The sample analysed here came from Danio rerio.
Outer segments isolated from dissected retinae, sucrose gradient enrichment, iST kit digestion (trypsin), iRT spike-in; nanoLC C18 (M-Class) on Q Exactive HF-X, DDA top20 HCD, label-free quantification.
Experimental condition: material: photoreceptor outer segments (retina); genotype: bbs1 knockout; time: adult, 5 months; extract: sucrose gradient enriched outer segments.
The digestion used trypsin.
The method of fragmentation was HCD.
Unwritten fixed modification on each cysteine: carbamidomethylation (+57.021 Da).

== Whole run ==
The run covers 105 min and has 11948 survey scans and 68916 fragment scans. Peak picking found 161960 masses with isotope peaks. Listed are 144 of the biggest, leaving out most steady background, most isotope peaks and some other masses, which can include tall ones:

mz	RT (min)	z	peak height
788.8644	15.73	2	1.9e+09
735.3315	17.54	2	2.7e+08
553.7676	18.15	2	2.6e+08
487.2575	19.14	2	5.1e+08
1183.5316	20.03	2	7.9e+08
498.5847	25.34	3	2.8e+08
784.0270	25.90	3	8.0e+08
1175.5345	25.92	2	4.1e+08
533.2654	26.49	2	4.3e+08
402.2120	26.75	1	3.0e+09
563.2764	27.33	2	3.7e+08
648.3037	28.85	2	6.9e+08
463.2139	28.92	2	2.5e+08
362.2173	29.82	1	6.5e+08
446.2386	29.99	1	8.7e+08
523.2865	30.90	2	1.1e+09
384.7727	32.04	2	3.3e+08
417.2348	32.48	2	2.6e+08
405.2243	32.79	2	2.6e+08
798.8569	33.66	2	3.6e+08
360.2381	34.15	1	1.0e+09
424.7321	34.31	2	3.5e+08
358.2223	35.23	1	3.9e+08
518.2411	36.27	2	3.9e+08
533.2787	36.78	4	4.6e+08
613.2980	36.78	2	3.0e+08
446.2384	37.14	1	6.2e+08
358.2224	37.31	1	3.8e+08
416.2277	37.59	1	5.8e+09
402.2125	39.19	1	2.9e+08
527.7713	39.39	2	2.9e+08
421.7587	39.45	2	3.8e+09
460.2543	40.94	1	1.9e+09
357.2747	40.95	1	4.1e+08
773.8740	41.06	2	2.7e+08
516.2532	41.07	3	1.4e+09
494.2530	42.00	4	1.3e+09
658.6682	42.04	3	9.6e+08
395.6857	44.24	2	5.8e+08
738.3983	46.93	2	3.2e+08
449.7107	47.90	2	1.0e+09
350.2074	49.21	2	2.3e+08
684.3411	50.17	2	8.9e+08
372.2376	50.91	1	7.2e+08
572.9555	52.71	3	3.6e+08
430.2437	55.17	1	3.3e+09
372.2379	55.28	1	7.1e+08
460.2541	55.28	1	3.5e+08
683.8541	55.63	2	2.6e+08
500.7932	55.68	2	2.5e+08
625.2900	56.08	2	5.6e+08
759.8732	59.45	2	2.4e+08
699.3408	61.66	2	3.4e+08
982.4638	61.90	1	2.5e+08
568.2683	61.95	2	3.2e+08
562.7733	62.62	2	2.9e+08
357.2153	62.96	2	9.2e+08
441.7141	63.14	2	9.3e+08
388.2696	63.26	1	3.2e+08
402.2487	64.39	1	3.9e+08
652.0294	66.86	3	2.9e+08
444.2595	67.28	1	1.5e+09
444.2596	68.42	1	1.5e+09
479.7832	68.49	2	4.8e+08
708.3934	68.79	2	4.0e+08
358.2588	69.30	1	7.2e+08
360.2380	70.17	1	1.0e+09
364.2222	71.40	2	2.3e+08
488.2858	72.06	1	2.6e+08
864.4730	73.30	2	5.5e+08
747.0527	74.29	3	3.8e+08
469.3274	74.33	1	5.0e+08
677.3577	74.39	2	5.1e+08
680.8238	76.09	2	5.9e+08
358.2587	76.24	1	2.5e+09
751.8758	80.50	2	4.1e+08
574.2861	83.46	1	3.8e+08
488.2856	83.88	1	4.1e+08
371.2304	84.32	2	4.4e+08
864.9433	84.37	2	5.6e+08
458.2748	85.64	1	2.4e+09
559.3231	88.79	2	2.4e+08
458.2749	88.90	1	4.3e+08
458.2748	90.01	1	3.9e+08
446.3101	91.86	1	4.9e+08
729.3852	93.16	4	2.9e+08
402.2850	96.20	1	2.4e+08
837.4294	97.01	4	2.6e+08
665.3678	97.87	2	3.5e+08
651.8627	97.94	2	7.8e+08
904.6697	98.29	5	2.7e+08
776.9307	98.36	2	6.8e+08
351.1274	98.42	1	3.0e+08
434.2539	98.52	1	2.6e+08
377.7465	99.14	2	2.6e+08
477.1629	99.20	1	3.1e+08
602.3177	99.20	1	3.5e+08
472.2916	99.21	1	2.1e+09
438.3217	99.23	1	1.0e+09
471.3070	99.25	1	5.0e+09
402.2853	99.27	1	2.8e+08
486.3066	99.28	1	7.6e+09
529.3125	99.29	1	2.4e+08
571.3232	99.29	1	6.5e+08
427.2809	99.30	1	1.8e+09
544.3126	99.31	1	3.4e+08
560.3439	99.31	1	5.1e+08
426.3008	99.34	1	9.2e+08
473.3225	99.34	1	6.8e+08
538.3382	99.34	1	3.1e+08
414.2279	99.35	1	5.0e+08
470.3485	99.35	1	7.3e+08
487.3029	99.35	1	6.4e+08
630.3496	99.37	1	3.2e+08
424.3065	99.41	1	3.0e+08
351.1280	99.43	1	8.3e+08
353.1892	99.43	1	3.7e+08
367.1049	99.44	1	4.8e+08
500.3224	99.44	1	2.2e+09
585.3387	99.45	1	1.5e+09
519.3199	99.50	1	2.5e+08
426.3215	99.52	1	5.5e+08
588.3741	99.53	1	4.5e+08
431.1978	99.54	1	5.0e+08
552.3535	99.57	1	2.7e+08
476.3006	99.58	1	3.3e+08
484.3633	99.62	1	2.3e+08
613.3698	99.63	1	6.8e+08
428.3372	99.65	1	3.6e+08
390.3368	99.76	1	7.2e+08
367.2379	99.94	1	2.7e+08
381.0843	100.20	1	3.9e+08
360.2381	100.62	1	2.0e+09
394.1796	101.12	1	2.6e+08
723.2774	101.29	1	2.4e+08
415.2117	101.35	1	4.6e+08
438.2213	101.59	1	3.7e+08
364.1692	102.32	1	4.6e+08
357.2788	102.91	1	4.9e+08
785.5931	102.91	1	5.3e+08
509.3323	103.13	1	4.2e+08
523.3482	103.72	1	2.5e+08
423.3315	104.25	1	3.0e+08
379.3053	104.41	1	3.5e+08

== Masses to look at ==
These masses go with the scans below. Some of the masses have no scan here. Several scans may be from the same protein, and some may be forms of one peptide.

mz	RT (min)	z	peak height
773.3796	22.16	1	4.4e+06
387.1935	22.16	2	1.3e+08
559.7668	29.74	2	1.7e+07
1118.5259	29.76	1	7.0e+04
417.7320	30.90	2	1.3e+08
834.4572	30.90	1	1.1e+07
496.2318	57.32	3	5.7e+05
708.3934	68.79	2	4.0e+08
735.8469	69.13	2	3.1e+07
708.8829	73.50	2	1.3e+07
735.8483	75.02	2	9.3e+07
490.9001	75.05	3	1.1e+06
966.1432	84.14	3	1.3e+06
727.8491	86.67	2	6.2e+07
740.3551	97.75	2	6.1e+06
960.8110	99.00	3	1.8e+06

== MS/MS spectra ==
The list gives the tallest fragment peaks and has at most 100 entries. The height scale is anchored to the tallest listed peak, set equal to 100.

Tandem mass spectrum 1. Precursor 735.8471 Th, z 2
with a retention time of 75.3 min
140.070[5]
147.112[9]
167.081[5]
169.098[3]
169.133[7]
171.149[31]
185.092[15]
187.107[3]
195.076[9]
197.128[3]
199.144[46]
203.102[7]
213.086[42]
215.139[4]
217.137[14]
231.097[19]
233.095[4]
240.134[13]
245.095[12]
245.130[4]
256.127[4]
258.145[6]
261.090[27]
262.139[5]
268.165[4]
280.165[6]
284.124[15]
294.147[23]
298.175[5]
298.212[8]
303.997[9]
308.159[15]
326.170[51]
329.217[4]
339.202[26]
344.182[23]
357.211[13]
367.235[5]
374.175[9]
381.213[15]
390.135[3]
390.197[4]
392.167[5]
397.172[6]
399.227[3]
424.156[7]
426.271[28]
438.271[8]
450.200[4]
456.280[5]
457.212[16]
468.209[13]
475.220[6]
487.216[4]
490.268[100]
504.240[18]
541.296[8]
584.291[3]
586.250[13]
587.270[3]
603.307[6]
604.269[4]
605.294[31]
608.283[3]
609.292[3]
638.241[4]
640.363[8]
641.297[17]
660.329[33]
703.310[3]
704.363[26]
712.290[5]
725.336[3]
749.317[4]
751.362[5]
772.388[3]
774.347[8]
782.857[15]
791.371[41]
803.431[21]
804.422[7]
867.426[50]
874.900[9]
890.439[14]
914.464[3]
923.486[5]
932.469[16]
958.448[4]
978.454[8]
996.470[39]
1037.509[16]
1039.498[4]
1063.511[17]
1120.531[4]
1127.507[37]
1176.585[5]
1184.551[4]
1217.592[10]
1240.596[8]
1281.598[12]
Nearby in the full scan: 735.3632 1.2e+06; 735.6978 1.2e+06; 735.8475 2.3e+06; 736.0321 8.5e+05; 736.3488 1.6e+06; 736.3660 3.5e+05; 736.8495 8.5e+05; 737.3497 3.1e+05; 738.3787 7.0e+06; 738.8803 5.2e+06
Fragment assignments:
147.112  y1+
294.147  y2+
490.268  y4+
605.294  y5+
704.363  y6+
867.426  y7+
996.470  y8+
1127.507  y9+
1240.596  y10+
231.097  b2+
344.182  b3+
475.220  b4+
604.269  b5+
329.217  y3-CH4SO+
426.271  y4-CH4SO+
541.296  y5-CH4SO+
640.363  y6-CH4SO+
803.431  y7-CH4SO+
932.469  y8-CH4SO+
978.454  y8-H2O+
1063.511  y9-CH4SO+
213.086  b2-H2O+
326.170  b3-H2O+
457.212  b4-H2O+
586.250  b5-H2O+
749.317  b6-H2O+
203.102  a2+
374.175  int IME
424.156  int MEY
Top hit: ETIMEYVDPVM(ox)K
ID confidence: 0.99
Alternatives: none in contention
Protein: Rod outer segment membrane protein 1a isoform X1 (rom1a, A0AC58JI60)

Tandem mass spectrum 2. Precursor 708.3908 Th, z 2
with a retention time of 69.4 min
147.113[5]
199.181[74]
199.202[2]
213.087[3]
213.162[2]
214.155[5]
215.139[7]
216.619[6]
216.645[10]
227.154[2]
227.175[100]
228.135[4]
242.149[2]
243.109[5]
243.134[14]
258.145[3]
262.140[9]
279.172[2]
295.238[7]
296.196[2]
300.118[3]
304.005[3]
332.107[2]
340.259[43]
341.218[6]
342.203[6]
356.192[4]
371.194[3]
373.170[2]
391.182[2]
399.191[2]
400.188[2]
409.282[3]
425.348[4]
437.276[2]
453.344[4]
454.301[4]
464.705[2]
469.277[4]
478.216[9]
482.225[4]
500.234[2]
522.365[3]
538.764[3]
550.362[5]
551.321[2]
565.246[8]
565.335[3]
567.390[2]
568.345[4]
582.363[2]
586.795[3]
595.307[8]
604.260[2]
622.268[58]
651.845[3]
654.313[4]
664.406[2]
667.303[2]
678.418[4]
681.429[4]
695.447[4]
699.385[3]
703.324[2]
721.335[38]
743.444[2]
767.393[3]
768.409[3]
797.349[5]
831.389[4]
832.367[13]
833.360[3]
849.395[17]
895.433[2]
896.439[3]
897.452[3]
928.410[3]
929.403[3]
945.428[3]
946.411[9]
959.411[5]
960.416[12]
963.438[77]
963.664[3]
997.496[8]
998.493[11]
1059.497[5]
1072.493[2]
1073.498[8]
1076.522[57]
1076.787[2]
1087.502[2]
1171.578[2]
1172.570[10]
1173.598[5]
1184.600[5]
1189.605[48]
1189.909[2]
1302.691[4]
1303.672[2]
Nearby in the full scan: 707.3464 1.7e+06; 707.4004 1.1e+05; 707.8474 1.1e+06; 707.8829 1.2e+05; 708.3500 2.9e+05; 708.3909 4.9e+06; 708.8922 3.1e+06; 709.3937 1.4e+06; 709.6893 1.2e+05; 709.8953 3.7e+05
Fragment assignments:
147.113  y1+
262.140  y2+
391.182  y3+
478.216  y4+
565.246  y5+
622.268  y6+
721.335  y7+
849.395  y8+
963.438  y9+
482.225  y9++
1076.522  y10+
538.764  y10++
1189.605  y11+
595.307  y11++
1302.691  y12+
651.845  y12++
227.175  b2+
340.259  b3+
453.344  b4+
567.390  b5+
695.447  b6+
373.170  y3-H2O+
604.260  y6-H2O+
703.324  y7-H2O+
831.389  y8-H2O+
832.367  y8-NH3+
945.428  y9-H2O+
946.411  y9-NH3+
1059.497  y10-NH3+
1172.570  y11-NH3+
586.795  y11-NH3++
550.362  b5-NH3+
678.418  b6-NH3+
199.181  a2+
425.348  a4+
699.385  precursor-H2O++
228.135  int LN
243.109  int NQ
332.107  int SED
341.218  int LLN
356.192  int LNQ
454.301  int LLLN
469.277  int LLNQ
Top hit: LLLLNQVGSSEDK
ID confidence: 0.99
Alternatives: none in contention
Protein: Rod outer segment membrane protein 1a isoform X1 (rom1a, A0AC58JI60)

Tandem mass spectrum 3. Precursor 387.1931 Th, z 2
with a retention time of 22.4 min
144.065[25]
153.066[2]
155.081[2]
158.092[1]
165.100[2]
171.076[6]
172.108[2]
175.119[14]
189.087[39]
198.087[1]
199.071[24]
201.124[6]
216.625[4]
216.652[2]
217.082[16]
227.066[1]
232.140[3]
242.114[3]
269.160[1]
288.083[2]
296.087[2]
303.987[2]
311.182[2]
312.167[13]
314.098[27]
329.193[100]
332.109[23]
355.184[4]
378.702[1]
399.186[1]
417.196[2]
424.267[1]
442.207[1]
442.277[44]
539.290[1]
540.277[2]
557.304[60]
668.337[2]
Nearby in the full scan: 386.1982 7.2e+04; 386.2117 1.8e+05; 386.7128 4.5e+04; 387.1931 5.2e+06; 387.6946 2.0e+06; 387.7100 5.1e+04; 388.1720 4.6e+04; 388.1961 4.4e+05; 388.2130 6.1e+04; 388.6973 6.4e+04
Fragment assignments:
175.119  y1+
232.140  y2+
329.193  y3+
442.277  y4+
557.304  y5+
217.082  b2+
332.109  b3+
158.092  y1-NH3+
311.182  y3-H2O+
312.167  y3-NH3+
424.267  y4-H2O+
539.290  y5-H2O+
540.277  y5-NH3+
199.071  b2-H2O+
314.098  b3-H2O+
189.087  a2+
155.081  int PG
Top hit: DTDIPGR
ID confidence: 0.99
Alternatives: none in contention
Protein: Rod outer segment membrane protein 1a isoform X1 (rom1a, A0AC58JI60)

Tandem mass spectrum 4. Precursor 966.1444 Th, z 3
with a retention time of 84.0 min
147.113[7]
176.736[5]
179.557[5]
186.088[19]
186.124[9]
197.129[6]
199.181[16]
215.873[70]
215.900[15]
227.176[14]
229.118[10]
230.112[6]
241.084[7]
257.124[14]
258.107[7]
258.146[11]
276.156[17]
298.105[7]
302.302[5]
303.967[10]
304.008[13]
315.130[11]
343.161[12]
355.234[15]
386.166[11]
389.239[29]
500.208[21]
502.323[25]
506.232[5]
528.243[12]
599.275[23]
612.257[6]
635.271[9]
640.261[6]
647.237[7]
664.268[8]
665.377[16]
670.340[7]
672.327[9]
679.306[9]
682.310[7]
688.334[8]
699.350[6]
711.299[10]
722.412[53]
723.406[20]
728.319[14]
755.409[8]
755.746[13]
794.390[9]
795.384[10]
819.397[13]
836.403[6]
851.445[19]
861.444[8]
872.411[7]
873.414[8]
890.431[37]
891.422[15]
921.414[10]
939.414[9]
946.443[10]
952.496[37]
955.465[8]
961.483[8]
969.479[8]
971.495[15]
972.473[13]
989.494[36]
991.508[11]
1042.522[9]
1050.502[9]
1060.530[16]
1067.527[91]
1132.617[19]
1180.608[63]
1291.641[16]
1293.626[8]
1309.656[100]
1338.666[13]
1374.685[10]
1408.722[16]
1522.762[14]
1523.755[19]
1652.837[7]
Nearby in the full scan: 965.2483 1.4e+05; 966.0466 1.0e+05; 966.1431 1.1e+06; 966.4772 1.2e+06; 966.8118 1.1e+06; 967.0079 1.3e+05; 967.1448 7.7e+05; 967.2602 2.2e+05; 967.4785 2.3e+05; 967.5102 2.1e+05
Fragment assignments:
147.113  y1+
276.156  y2+
389.239  y3+
502.323  y4+
665.377  y5+
722.412  y6+
851.445  y7+
952.496  y8+
1067.527  y9+
1180.608  y10+
1309.656  y11+
1408.722  y12+
1522.762  y13+
227.176  b2+
355.234  b3+
819.397  b7+
890.431  b8+
989.494  b9+
1060.530  b10+
258.146  y2-H2O+
1050.502  y9-NH3+
1291.641  y11-H2O+
872.411  b8-H2O+
873.414  b8-NH3+
971.495  b9-H2O+
972.473  b9-NH3+
1042.522  b10-H2O+
199.181  a2+
186.088  int GQ
229.118  int VE
230.112  int QT
257.124  int AGQ
258.107  int QE
315.130  int GQE
343.161  int ENV
386.166  int AGQE
1523.755  y13+ M+1
Top hit: LLQTSM(ox)EAVAGQENVEIDTEGYLLEK
ID confidence: 0.99
Alternatives: none in contention
Protein: Rod outer segment membrane protein 1a isoform X1 (rom1a, A0AC58JI60)

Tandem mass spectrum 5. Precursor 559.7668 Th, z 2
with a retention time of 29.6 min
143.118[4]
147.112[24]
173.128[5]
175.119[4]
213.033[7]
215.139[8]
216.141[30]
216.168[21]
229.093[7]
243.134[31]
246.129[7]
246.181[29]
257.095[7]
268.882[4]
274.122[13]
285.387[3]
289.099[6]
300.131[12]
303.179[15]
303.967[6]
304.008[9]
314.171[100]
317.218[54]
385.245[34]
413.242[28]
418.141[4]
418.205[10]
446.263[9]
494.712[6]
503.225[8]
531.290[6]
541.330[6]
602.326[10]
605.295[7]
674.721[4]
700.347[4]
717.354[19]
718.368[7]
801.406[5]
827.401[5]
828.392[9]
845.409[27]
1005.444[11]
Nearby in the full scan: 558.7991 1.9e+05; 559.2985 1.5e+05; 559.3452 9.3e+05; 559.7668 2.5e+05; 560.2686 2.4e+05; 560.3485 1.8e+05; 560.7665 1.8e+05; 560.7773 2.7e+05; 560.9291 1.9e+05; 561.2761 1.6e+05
Fragment assignments:
175.119  y1+
303.179  y3+
418.205  y4+
531.290  y5+
602.326  y6+
717.354  y7+
845.409  y8+
1005.444  y9+
503.225  y9++
274.122  b2+
827.401  y8-H2O+
828.392  y8-NH3+
494.712  y9-NH3++
246.129  a2+
Top hit: ICQDALDAGR
ID confidence: 0.99
Alternatives: none in contention
Protein: Rod outer segment membrane protein 1a isoform X1 (rom1a, A0AC58JI60)

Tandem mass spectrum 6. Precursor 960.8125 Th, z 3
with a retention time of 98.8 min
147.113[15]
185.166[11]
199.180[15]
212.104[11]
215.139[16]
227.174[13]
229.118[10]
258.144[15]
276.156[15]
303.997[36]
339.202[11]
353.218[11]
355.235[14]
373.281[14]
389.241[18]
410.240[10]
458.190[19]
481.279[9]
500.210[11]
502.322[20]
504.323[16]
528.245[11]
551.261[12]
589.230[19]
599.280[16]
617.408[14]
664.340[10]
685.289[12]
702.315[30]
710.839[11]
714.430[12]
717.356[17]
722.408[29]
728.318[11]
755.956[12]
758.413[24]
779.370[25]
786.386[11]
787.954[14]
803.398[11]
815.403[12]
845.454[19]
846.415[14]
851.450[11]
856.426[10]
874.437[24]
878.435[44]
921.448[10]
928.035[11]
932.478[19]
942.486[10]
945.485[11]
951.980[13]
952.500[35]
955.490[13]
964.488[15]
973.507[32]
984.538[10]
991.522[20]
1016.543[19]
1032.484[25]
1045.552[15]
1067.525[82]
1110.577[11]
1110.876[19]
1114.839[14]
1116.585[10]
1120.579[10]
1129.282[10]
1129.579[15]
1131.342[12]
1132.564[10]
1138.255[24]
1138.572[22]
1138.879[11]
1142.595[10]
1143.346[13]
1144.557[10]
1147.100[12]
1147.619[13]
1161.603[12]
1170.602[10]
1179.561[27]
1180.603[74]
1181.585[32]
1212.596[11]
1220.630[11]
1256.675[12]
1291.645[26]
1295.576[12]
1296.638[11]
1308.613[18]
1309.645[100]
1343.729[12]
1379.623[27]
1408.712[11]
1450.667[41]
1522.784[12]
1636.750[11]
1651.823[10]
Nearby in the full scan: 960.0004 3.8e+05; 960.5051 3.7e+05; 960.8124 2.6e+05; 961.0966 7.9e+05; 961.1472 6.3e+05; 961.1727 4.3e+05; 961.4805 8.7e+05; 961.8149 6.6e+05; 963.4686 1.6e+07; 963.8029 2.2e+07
Relative to scan 4, this peptide measures about 16.00 Da lighter. Recurring here: that scan's y6+, y7+, y8+, y9+, y10+, y11+, y12+ and y13+. Shifted by that mass: scan 4's b7+ to 803.398, b8+ to 874.437, b9+ to 973.507.
Fragment assignments:
147.113  y1+
276.156  y2+
389.241  y3+
502.322  y4+
722.408  y6+
851.450  y7+
952.500  y8+
1067.525  y9+
1180.603  y10+
1309.645  y11+
1408.712  y12+
1522.784  y13+
1651.823  y14+
227.174  b2+
355.235  b3+
803.398  b7+
874.437  b8+
973.507  b9+
258.144  y2-H2O+
1291.645  y11-H2O+
856.426  b8-H2O+
955.490  b9-H2O+
1212.596  b12-NH3+
199.180  a2+
Top hit: LLQTSMEAVAGQENVEIDTEGYLLEK
ID confidence: 0.99
Alternatives: none in contention
Protein: Rod outer segment membrane protein 1a isoform X1 (rom1a, A0AC58JI60)

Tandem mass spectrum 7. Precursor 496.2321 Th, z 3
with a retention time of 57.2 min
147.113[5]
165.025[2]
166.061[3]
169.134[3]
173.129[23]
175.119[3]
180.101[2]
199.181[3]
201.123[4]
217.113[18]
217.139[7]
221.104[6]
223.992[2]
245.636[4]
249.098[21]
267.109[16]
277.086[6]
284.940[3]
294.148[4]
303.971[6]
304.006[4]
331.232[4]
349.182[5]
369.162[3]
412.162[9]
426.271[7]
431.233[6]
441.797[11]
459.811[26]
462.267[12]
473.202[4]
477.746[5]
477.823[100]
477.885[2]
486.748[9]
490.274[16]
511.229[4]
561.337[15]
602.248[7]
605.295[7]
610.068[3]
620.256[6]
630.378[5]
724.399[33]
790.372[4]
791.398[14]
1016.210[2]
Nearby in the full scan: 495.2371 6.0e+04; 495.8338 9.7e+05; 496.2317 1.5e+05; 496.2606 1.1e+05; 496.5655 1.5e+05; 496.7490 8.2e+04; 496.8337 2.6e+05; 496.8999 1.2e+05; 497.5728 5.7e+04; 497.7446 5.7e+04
Against scan 1, this peptide measures about 15.99 Da heavier. Shared peaks include that scan's y1+, y2+, y4+ and y5+. Moved by the same mass: scan 1's b5+ to 620.256.
Fragment assignments:
147.113  y1+
294.148  y2+
490.274  y4+
245.636  y4++
605.295  y5+
620.256  b5+
426.271  y4-CH4SO+
473.202  b4-H2O+
602.248  b5-H2O+
Top hit: ETIM(ox)EYVDPVM(ox)K
ID confidence: 0.90
Alternatives: none in contention
Protein: Rod outer segment membrane protein 1a isoform X1 (rom1a, A0AC58JI60)

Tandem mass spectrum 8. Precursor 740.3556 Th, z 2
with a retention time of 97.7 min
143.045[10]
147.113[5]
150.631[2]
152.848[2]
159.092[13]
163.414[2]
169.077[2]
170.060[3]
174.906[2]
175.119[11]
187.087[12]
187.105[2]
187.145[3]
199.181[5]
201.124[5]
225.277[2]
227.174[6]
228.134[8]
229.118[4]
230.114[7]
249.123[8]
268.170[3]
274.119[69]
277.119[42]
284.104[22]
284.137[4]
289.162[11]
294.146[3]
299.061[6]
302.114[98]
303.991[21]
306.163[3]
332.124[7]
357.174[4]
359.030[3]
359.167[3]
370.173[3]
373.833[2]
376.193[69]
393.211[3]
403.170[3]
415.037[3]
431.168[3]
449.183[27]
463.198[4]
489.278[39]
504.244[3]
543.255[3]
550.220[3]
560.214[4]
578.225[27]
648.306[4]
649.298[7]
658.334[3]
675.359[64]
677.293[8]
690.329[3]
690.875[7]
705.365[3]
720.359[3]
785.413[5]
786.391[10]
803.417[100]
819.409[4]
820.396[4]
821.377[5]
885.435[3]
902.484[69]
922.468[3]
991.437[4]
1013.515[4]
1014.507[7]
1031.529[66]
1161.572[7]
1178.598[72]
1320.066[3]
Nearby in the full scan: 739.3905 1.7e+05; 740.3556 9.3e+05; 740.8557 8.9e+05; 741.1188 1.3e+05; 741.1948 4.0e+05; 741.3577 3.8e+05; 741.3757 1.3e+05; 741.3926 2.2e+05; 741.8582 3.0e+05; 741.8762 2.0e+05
Fragment assignments:
175.119  y1+
289.162  y2+
376.193  y3+
489.278  y4+
675.359  y5+
803.417  y6+
902.484  y7+
1031.529  y8+
1178.598  y9+
302.114  b2+
449.183  b3+
578.225  b4+
677.293  b5+
991.437  b7+
359.167  y3-NH3+
658.334  y5-NH3+
785.413  y6-H2O+
786.391  y6-NH3+
393.211  y6-H2O++
1013.515  y8-H2O+
1014.507  y8-NH3+
1161.572  y9-NH3+
284.104  b2-H2O+
431.168  b3-H2O+
560.214  b4-H2O+
274.119  a2+
649.298  a5+
201.124  int IS
228.134  int VQ
229.118  int EV
249.123  int FE-CO
277.119  int FE
357.174  int EVQ
463.198  int WFE
504.244  int FEVQ
543.255  int EVQW
159.092  immonium W
Top hit: DWFEVQWISNR
ID confidence: 0.99
Alternatives: none in contention
Protein: Rod outer segment membrane protein 1a isoform X1 (rom1a, A0AC58JI60)

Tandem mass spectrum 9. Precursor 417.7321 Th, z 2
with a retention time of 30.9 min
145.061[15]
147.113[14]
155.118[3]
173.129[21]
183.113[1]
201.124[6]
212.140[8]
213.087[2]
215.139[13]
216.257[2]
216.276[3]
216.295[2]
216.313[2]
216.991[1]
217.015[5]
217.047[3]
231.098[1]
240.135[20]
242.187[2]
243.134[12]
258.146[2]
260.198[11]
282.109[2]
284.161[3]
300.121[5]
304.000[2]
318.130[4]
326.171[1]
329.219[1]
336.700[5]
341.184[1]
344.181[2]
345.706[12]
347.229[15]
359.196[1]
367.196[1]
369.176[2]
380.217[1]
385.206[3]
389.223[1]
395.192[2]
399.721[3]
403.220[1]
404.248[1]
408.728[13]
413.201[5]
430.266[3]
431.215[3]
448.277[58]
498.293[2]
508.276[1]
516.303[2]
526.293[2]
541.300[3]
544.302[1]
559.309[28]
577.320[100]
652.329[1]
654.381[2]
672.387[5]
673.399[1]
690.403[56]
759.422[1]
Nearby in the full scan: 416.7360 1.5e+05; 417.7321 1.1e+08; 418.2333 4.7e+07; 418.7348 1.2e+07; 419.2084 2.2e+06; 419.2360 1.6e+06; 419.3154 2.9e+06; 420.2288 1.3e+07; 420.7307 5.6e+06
Fragment assignments:
147.113  y1+
260.198  y2+
347.229  y3+
448.277  y4+
577.320  y5+
690.403  y6+
345.706  y6++
389.223  y7++
145.061  b2+
258.146  b3+
242.187  y2-H2O+
329.219  y3-H2O+
430.266  y4-H2O+
559.309  y5-H2O+
672.387  y6-H2O+
336.700  y6-H2O++
759.422  y7-H2O+
380.217  y7-H2O++
240.135  b3-H2O+
369.176  b4-H2O+
408.728  precursor-H2O++
173.129  int SL-CO
183.113  int SL-H2O
201.124  int SL
213.087  int ET-H2O
215.139  int LE-CO
231.098  int ET
243.134  int LE
300.121  int ETS-H2O
318.130  int ETS
326.171  int LET-H2O
344.181  int LET
431.215  int SLET
Top hit: GSLETSLK
ID confidence: 0.99
Alternatives: none in contention
Protein: Rod outer segment membrane protein 1a isoform X1 (rom1a, A0AC58JI60)

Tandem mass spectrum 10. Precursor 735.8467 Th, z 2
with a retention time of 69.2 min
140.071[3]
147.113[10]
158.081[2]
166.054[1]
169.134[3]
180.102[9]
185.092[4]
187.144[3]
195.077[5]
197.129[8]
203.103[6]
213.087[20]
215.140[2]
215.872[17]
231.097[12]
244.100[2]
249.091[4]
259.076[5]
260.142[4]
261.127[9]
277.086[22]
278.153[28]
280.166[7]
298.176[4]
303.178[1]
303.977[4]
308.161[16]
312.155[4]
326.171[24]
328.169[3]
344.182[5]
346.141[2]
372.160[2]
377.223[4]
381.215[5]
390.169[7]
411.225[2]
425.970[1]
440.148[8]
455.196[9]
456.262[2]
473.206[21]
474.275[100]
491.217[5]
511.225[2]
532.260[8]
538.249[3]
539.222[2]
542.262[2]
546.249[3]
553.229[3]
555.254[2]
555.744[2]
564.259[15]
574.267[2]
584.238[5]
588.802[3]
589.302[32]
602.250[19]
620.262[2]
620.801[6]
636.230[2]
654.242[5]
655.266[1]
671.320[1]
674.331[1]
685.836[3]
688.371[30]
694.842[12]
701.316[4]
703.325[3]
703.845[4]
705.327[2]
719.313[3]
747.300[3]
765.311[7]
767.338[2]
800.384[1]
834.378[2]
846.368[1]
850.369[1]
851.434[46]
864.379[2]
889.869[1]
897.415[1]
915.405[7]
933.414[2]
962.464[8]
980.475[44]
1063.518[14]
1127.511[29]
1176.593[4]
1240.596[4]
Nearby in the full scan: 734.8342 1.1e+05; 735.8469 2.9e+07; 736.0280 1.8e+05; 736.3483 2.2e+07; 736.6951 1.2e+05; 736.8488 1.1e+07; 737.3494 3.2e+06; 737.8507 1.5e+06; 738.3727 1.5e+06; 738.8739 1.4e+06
Same precursor as scan 1, but 6 min earlier. A modification may sit on another residue here, which would move the fragments between the two sites. Recurring here: that scan's b2+, b3+, y1+, y9+ and y10+.
Fragment assignments:
147.113  y1+
278.153  y2+
377.223  y3+
474.275  y4+
589.302  y5+
688.371  y6+
851.434  y7+
980.475  y8+
1127.511  y9+
564.259  y9++
1240.596  y10+
620.801  y10++
671.320  y11++
231.097  b2+
344.182  b3+
491.217  b4+
620.262  b5+
260.142  y2-H2O+
261.127  y2-NH3+
456.262  y4-H2O+
962.464  y8-H2O+
1063.518  y9-CH4SO+
532.260  y9-CH4SO++
555.254  y9-H2O++
555.744  y9-NH3++
1176.593  y10-CH4SO+
588.802  y10-CH4SO++
213.087  b2-H2O+
326.171  b3-H2O+
473.206  b4-H2O+
602.250  b5-H2O+
765.311  b6-H2O+
864.379  b7-H2O+
933.414  b8-CH4SO+
203.103  a2+
703.845  precursor-CH4SO++
169.134  int PV-CO
187.144  int TI-CO
197.129  int PV
215.140  int TI
249.091  int M(ox)E-CO
259.076  int M(ox)E-H2O
277.086  int M(ox)E
312.155  int VDP
328.169  int PVM
372.160  int IM(ox)E-H2O
390.169  int IM(ox)E
411.225  int VDPV
440.148  int M(ox)EY
553.229  int IM(ox)EY
Top hit: ETIM(ox)EYVDPVMK
ID confidence: 0.99
Alternatives: none in contention
Protein: Rod outer segment membrane protein 1a isoform X1 (rom1a, A0AC58JI60)

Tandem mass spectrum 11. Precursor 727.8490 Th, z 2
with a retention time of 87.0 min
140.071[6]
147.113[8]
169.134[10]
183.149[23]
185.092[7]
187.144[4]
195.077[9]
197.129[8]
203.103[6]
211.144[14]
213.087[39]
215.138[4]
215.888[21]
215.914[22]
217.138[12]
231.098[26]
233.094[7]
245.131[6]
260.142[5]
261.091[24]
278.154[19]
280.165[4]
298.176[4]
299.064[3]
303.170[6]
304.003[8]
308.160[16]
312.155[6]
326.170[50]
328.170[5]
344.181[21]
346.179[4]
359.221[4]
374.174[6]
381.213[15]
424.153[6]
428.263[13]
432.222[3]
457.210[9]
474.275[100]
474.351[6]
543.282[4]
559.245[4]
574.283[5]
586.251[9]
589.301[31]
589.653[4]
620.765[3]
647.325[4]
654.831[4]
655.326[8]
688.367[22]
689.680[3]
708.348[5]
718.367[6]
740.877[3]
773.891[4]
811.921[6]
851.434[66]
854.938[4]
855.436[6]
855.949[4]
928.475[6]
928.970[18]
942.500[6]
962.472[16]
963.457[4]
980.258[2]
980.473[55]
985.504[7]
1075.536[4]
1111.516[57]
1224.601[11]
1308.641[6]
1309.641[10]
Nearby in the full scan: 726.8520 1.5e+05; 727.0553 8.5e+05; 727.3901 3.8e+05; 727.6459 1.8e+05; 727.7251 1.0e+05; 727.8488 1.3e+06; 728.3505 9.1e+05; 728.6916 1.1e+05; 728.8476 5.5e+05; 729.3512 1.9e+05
Compared with scan 10, the neutral mass is about 16.00 Da lighter. Shared peaks include that scan's b3+, y1+, y2+, y4+, y5+, y6+, y7+ and y8+. Shifted by that mass: scan 10's y9+ to 1111.516, y10+ to 1224.601.
Fragment assignments:
147.113  y1+
278.154  y2+
474.275  y4+
589.301  y5+
688.367  y6+
851.434  y7+
980.473  y8+
1111.516  y9+
1224.601  y10+
231.098  b2+
344.181  b3+
260.142  y2-H2O+
962.472  y8-H2O+
963.457  y8-NH3+
213.087  b2-H2O+
326.170  b3-H2O+
457.210  b4-H2O+
586.251  b5-H2O+
203.103  a2+
169.134  int PV-CO
187.144  int TI-CO
197.129  int PV
215.138  int TI
217.138  int IM-CO
233.094  int ME-CO
245.131  int IM
261.091  int ME
312.155  int VDP
328.170  int PVM
346.179  int TIM
374.174  int IME
424.153  int MEY
Top hit: ETIMEYVDPVMK
ID confidence: 0.99
Alternatives: none in contention
Protein: Rod outer segment membrane protein 1a isoform X1 (rom1a, A0AC58JI60)

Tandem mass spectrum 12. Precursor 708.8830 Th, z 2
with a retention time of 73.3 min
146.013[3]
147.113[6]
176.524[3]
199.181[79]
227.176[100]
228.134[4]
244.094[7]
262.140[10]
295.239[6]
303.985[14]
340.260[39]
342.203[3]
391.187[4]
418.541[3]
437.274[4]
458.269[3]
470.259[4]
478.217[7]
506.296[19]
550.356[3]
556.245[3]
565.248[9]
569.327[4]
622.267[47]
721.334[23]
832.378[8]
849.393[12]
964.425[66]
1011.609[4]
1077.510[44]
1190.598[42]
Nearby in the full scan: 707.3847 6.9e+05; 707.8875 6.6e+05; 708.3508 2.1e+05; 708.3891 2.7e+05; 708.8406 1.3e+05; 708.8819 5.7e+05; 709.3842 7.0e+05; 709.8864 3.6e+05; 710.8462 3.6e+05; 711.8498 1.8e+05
Compared with scan 2, the neutral mass is about 0.98 Da heavier. Shared peaks include scan 2's y1+, y2+, y3+, y4+, y5+, y6+, y7+ and y8+. Shifted by that mass: that scan's y9+ to 964.425, y10+ to 1077.510, y11+ to 1190.598.
Fragment assignments:
147.113  y1+
262.140  y2+
391.187  y3+
478.217  y4+
565.248  y5+
622.267  y6+
721.334  y7+
849.393  y8+
964.425  y9+
1077.510  y10+
1190.598  y11+
227.176  b2+
340.260  b3+
832.378  y8-NH3+
550.356  b5-H2O+
199.181  a2+
228.134  int QV
244.094  int N(deam)Q
342.203  int LLN(deam)
470.259  int LLN(deam)Q
Top hit: LLLLN(deam)QVGSSEDK
ID confidence: 0.98
Alternatives: none in contention
Protein: Rod outer segment membrane protein 1a isoform X1 (rom1a, A0AC58JI60)

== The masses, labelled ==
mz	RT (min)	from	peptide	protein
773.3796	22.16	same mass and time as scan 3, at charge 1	DTDIPGR	rom1a
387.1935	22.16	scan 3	DTDIPGR	rom1a
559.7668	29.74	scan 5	ICQDALDAGR	rom1a
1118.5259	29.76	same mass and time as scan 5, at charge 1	ICQDALDAGR	rom1a
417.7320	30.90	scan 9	GSLETSLK	rom1a
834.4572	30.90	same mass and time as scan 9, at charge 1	GSLETSLK	rom1a
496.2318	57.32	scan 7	ETIM(ox)EYVDPVM(ox)K	rom1a
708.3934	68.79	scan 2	LLLLNQVGSSEDK	rom1a
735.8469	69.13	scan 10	ETIM(ox)EYVDPVMK	rom1a
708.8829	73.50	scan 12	LLLLN(deam)QVGSSEDK	rom1a
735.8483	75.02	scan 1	ETIMEYVDPVM(ox)K	rom1a
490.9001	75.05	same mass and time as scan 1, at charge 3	ETIMEYVDPVM(ox)K	rom1a
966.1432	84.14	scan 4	LLQTSM(ox)EAVAGQENVEIDTEGYLLEK	rom1a
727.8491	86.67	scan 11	ETIMEYVDPVMK	rom1a
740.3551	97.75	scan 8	DWFEVQWISNR	rom1a
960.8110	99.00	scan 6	LLQTSMEAVAGQENVEIDTEGYLLEK	rom1a

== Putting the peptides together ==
- Scans 1, 2, 3, 4, 5, 6, 7, 8, 9, 10, 11 and 12: 7 peptides of Rod outer segment membrane protein 1a isoform X1 (rom1a, A0AC58JI60). These scans cover residues 81-90, 124-131, 143-149, 173-183, 285-310 and 314-338 of its 346 residues.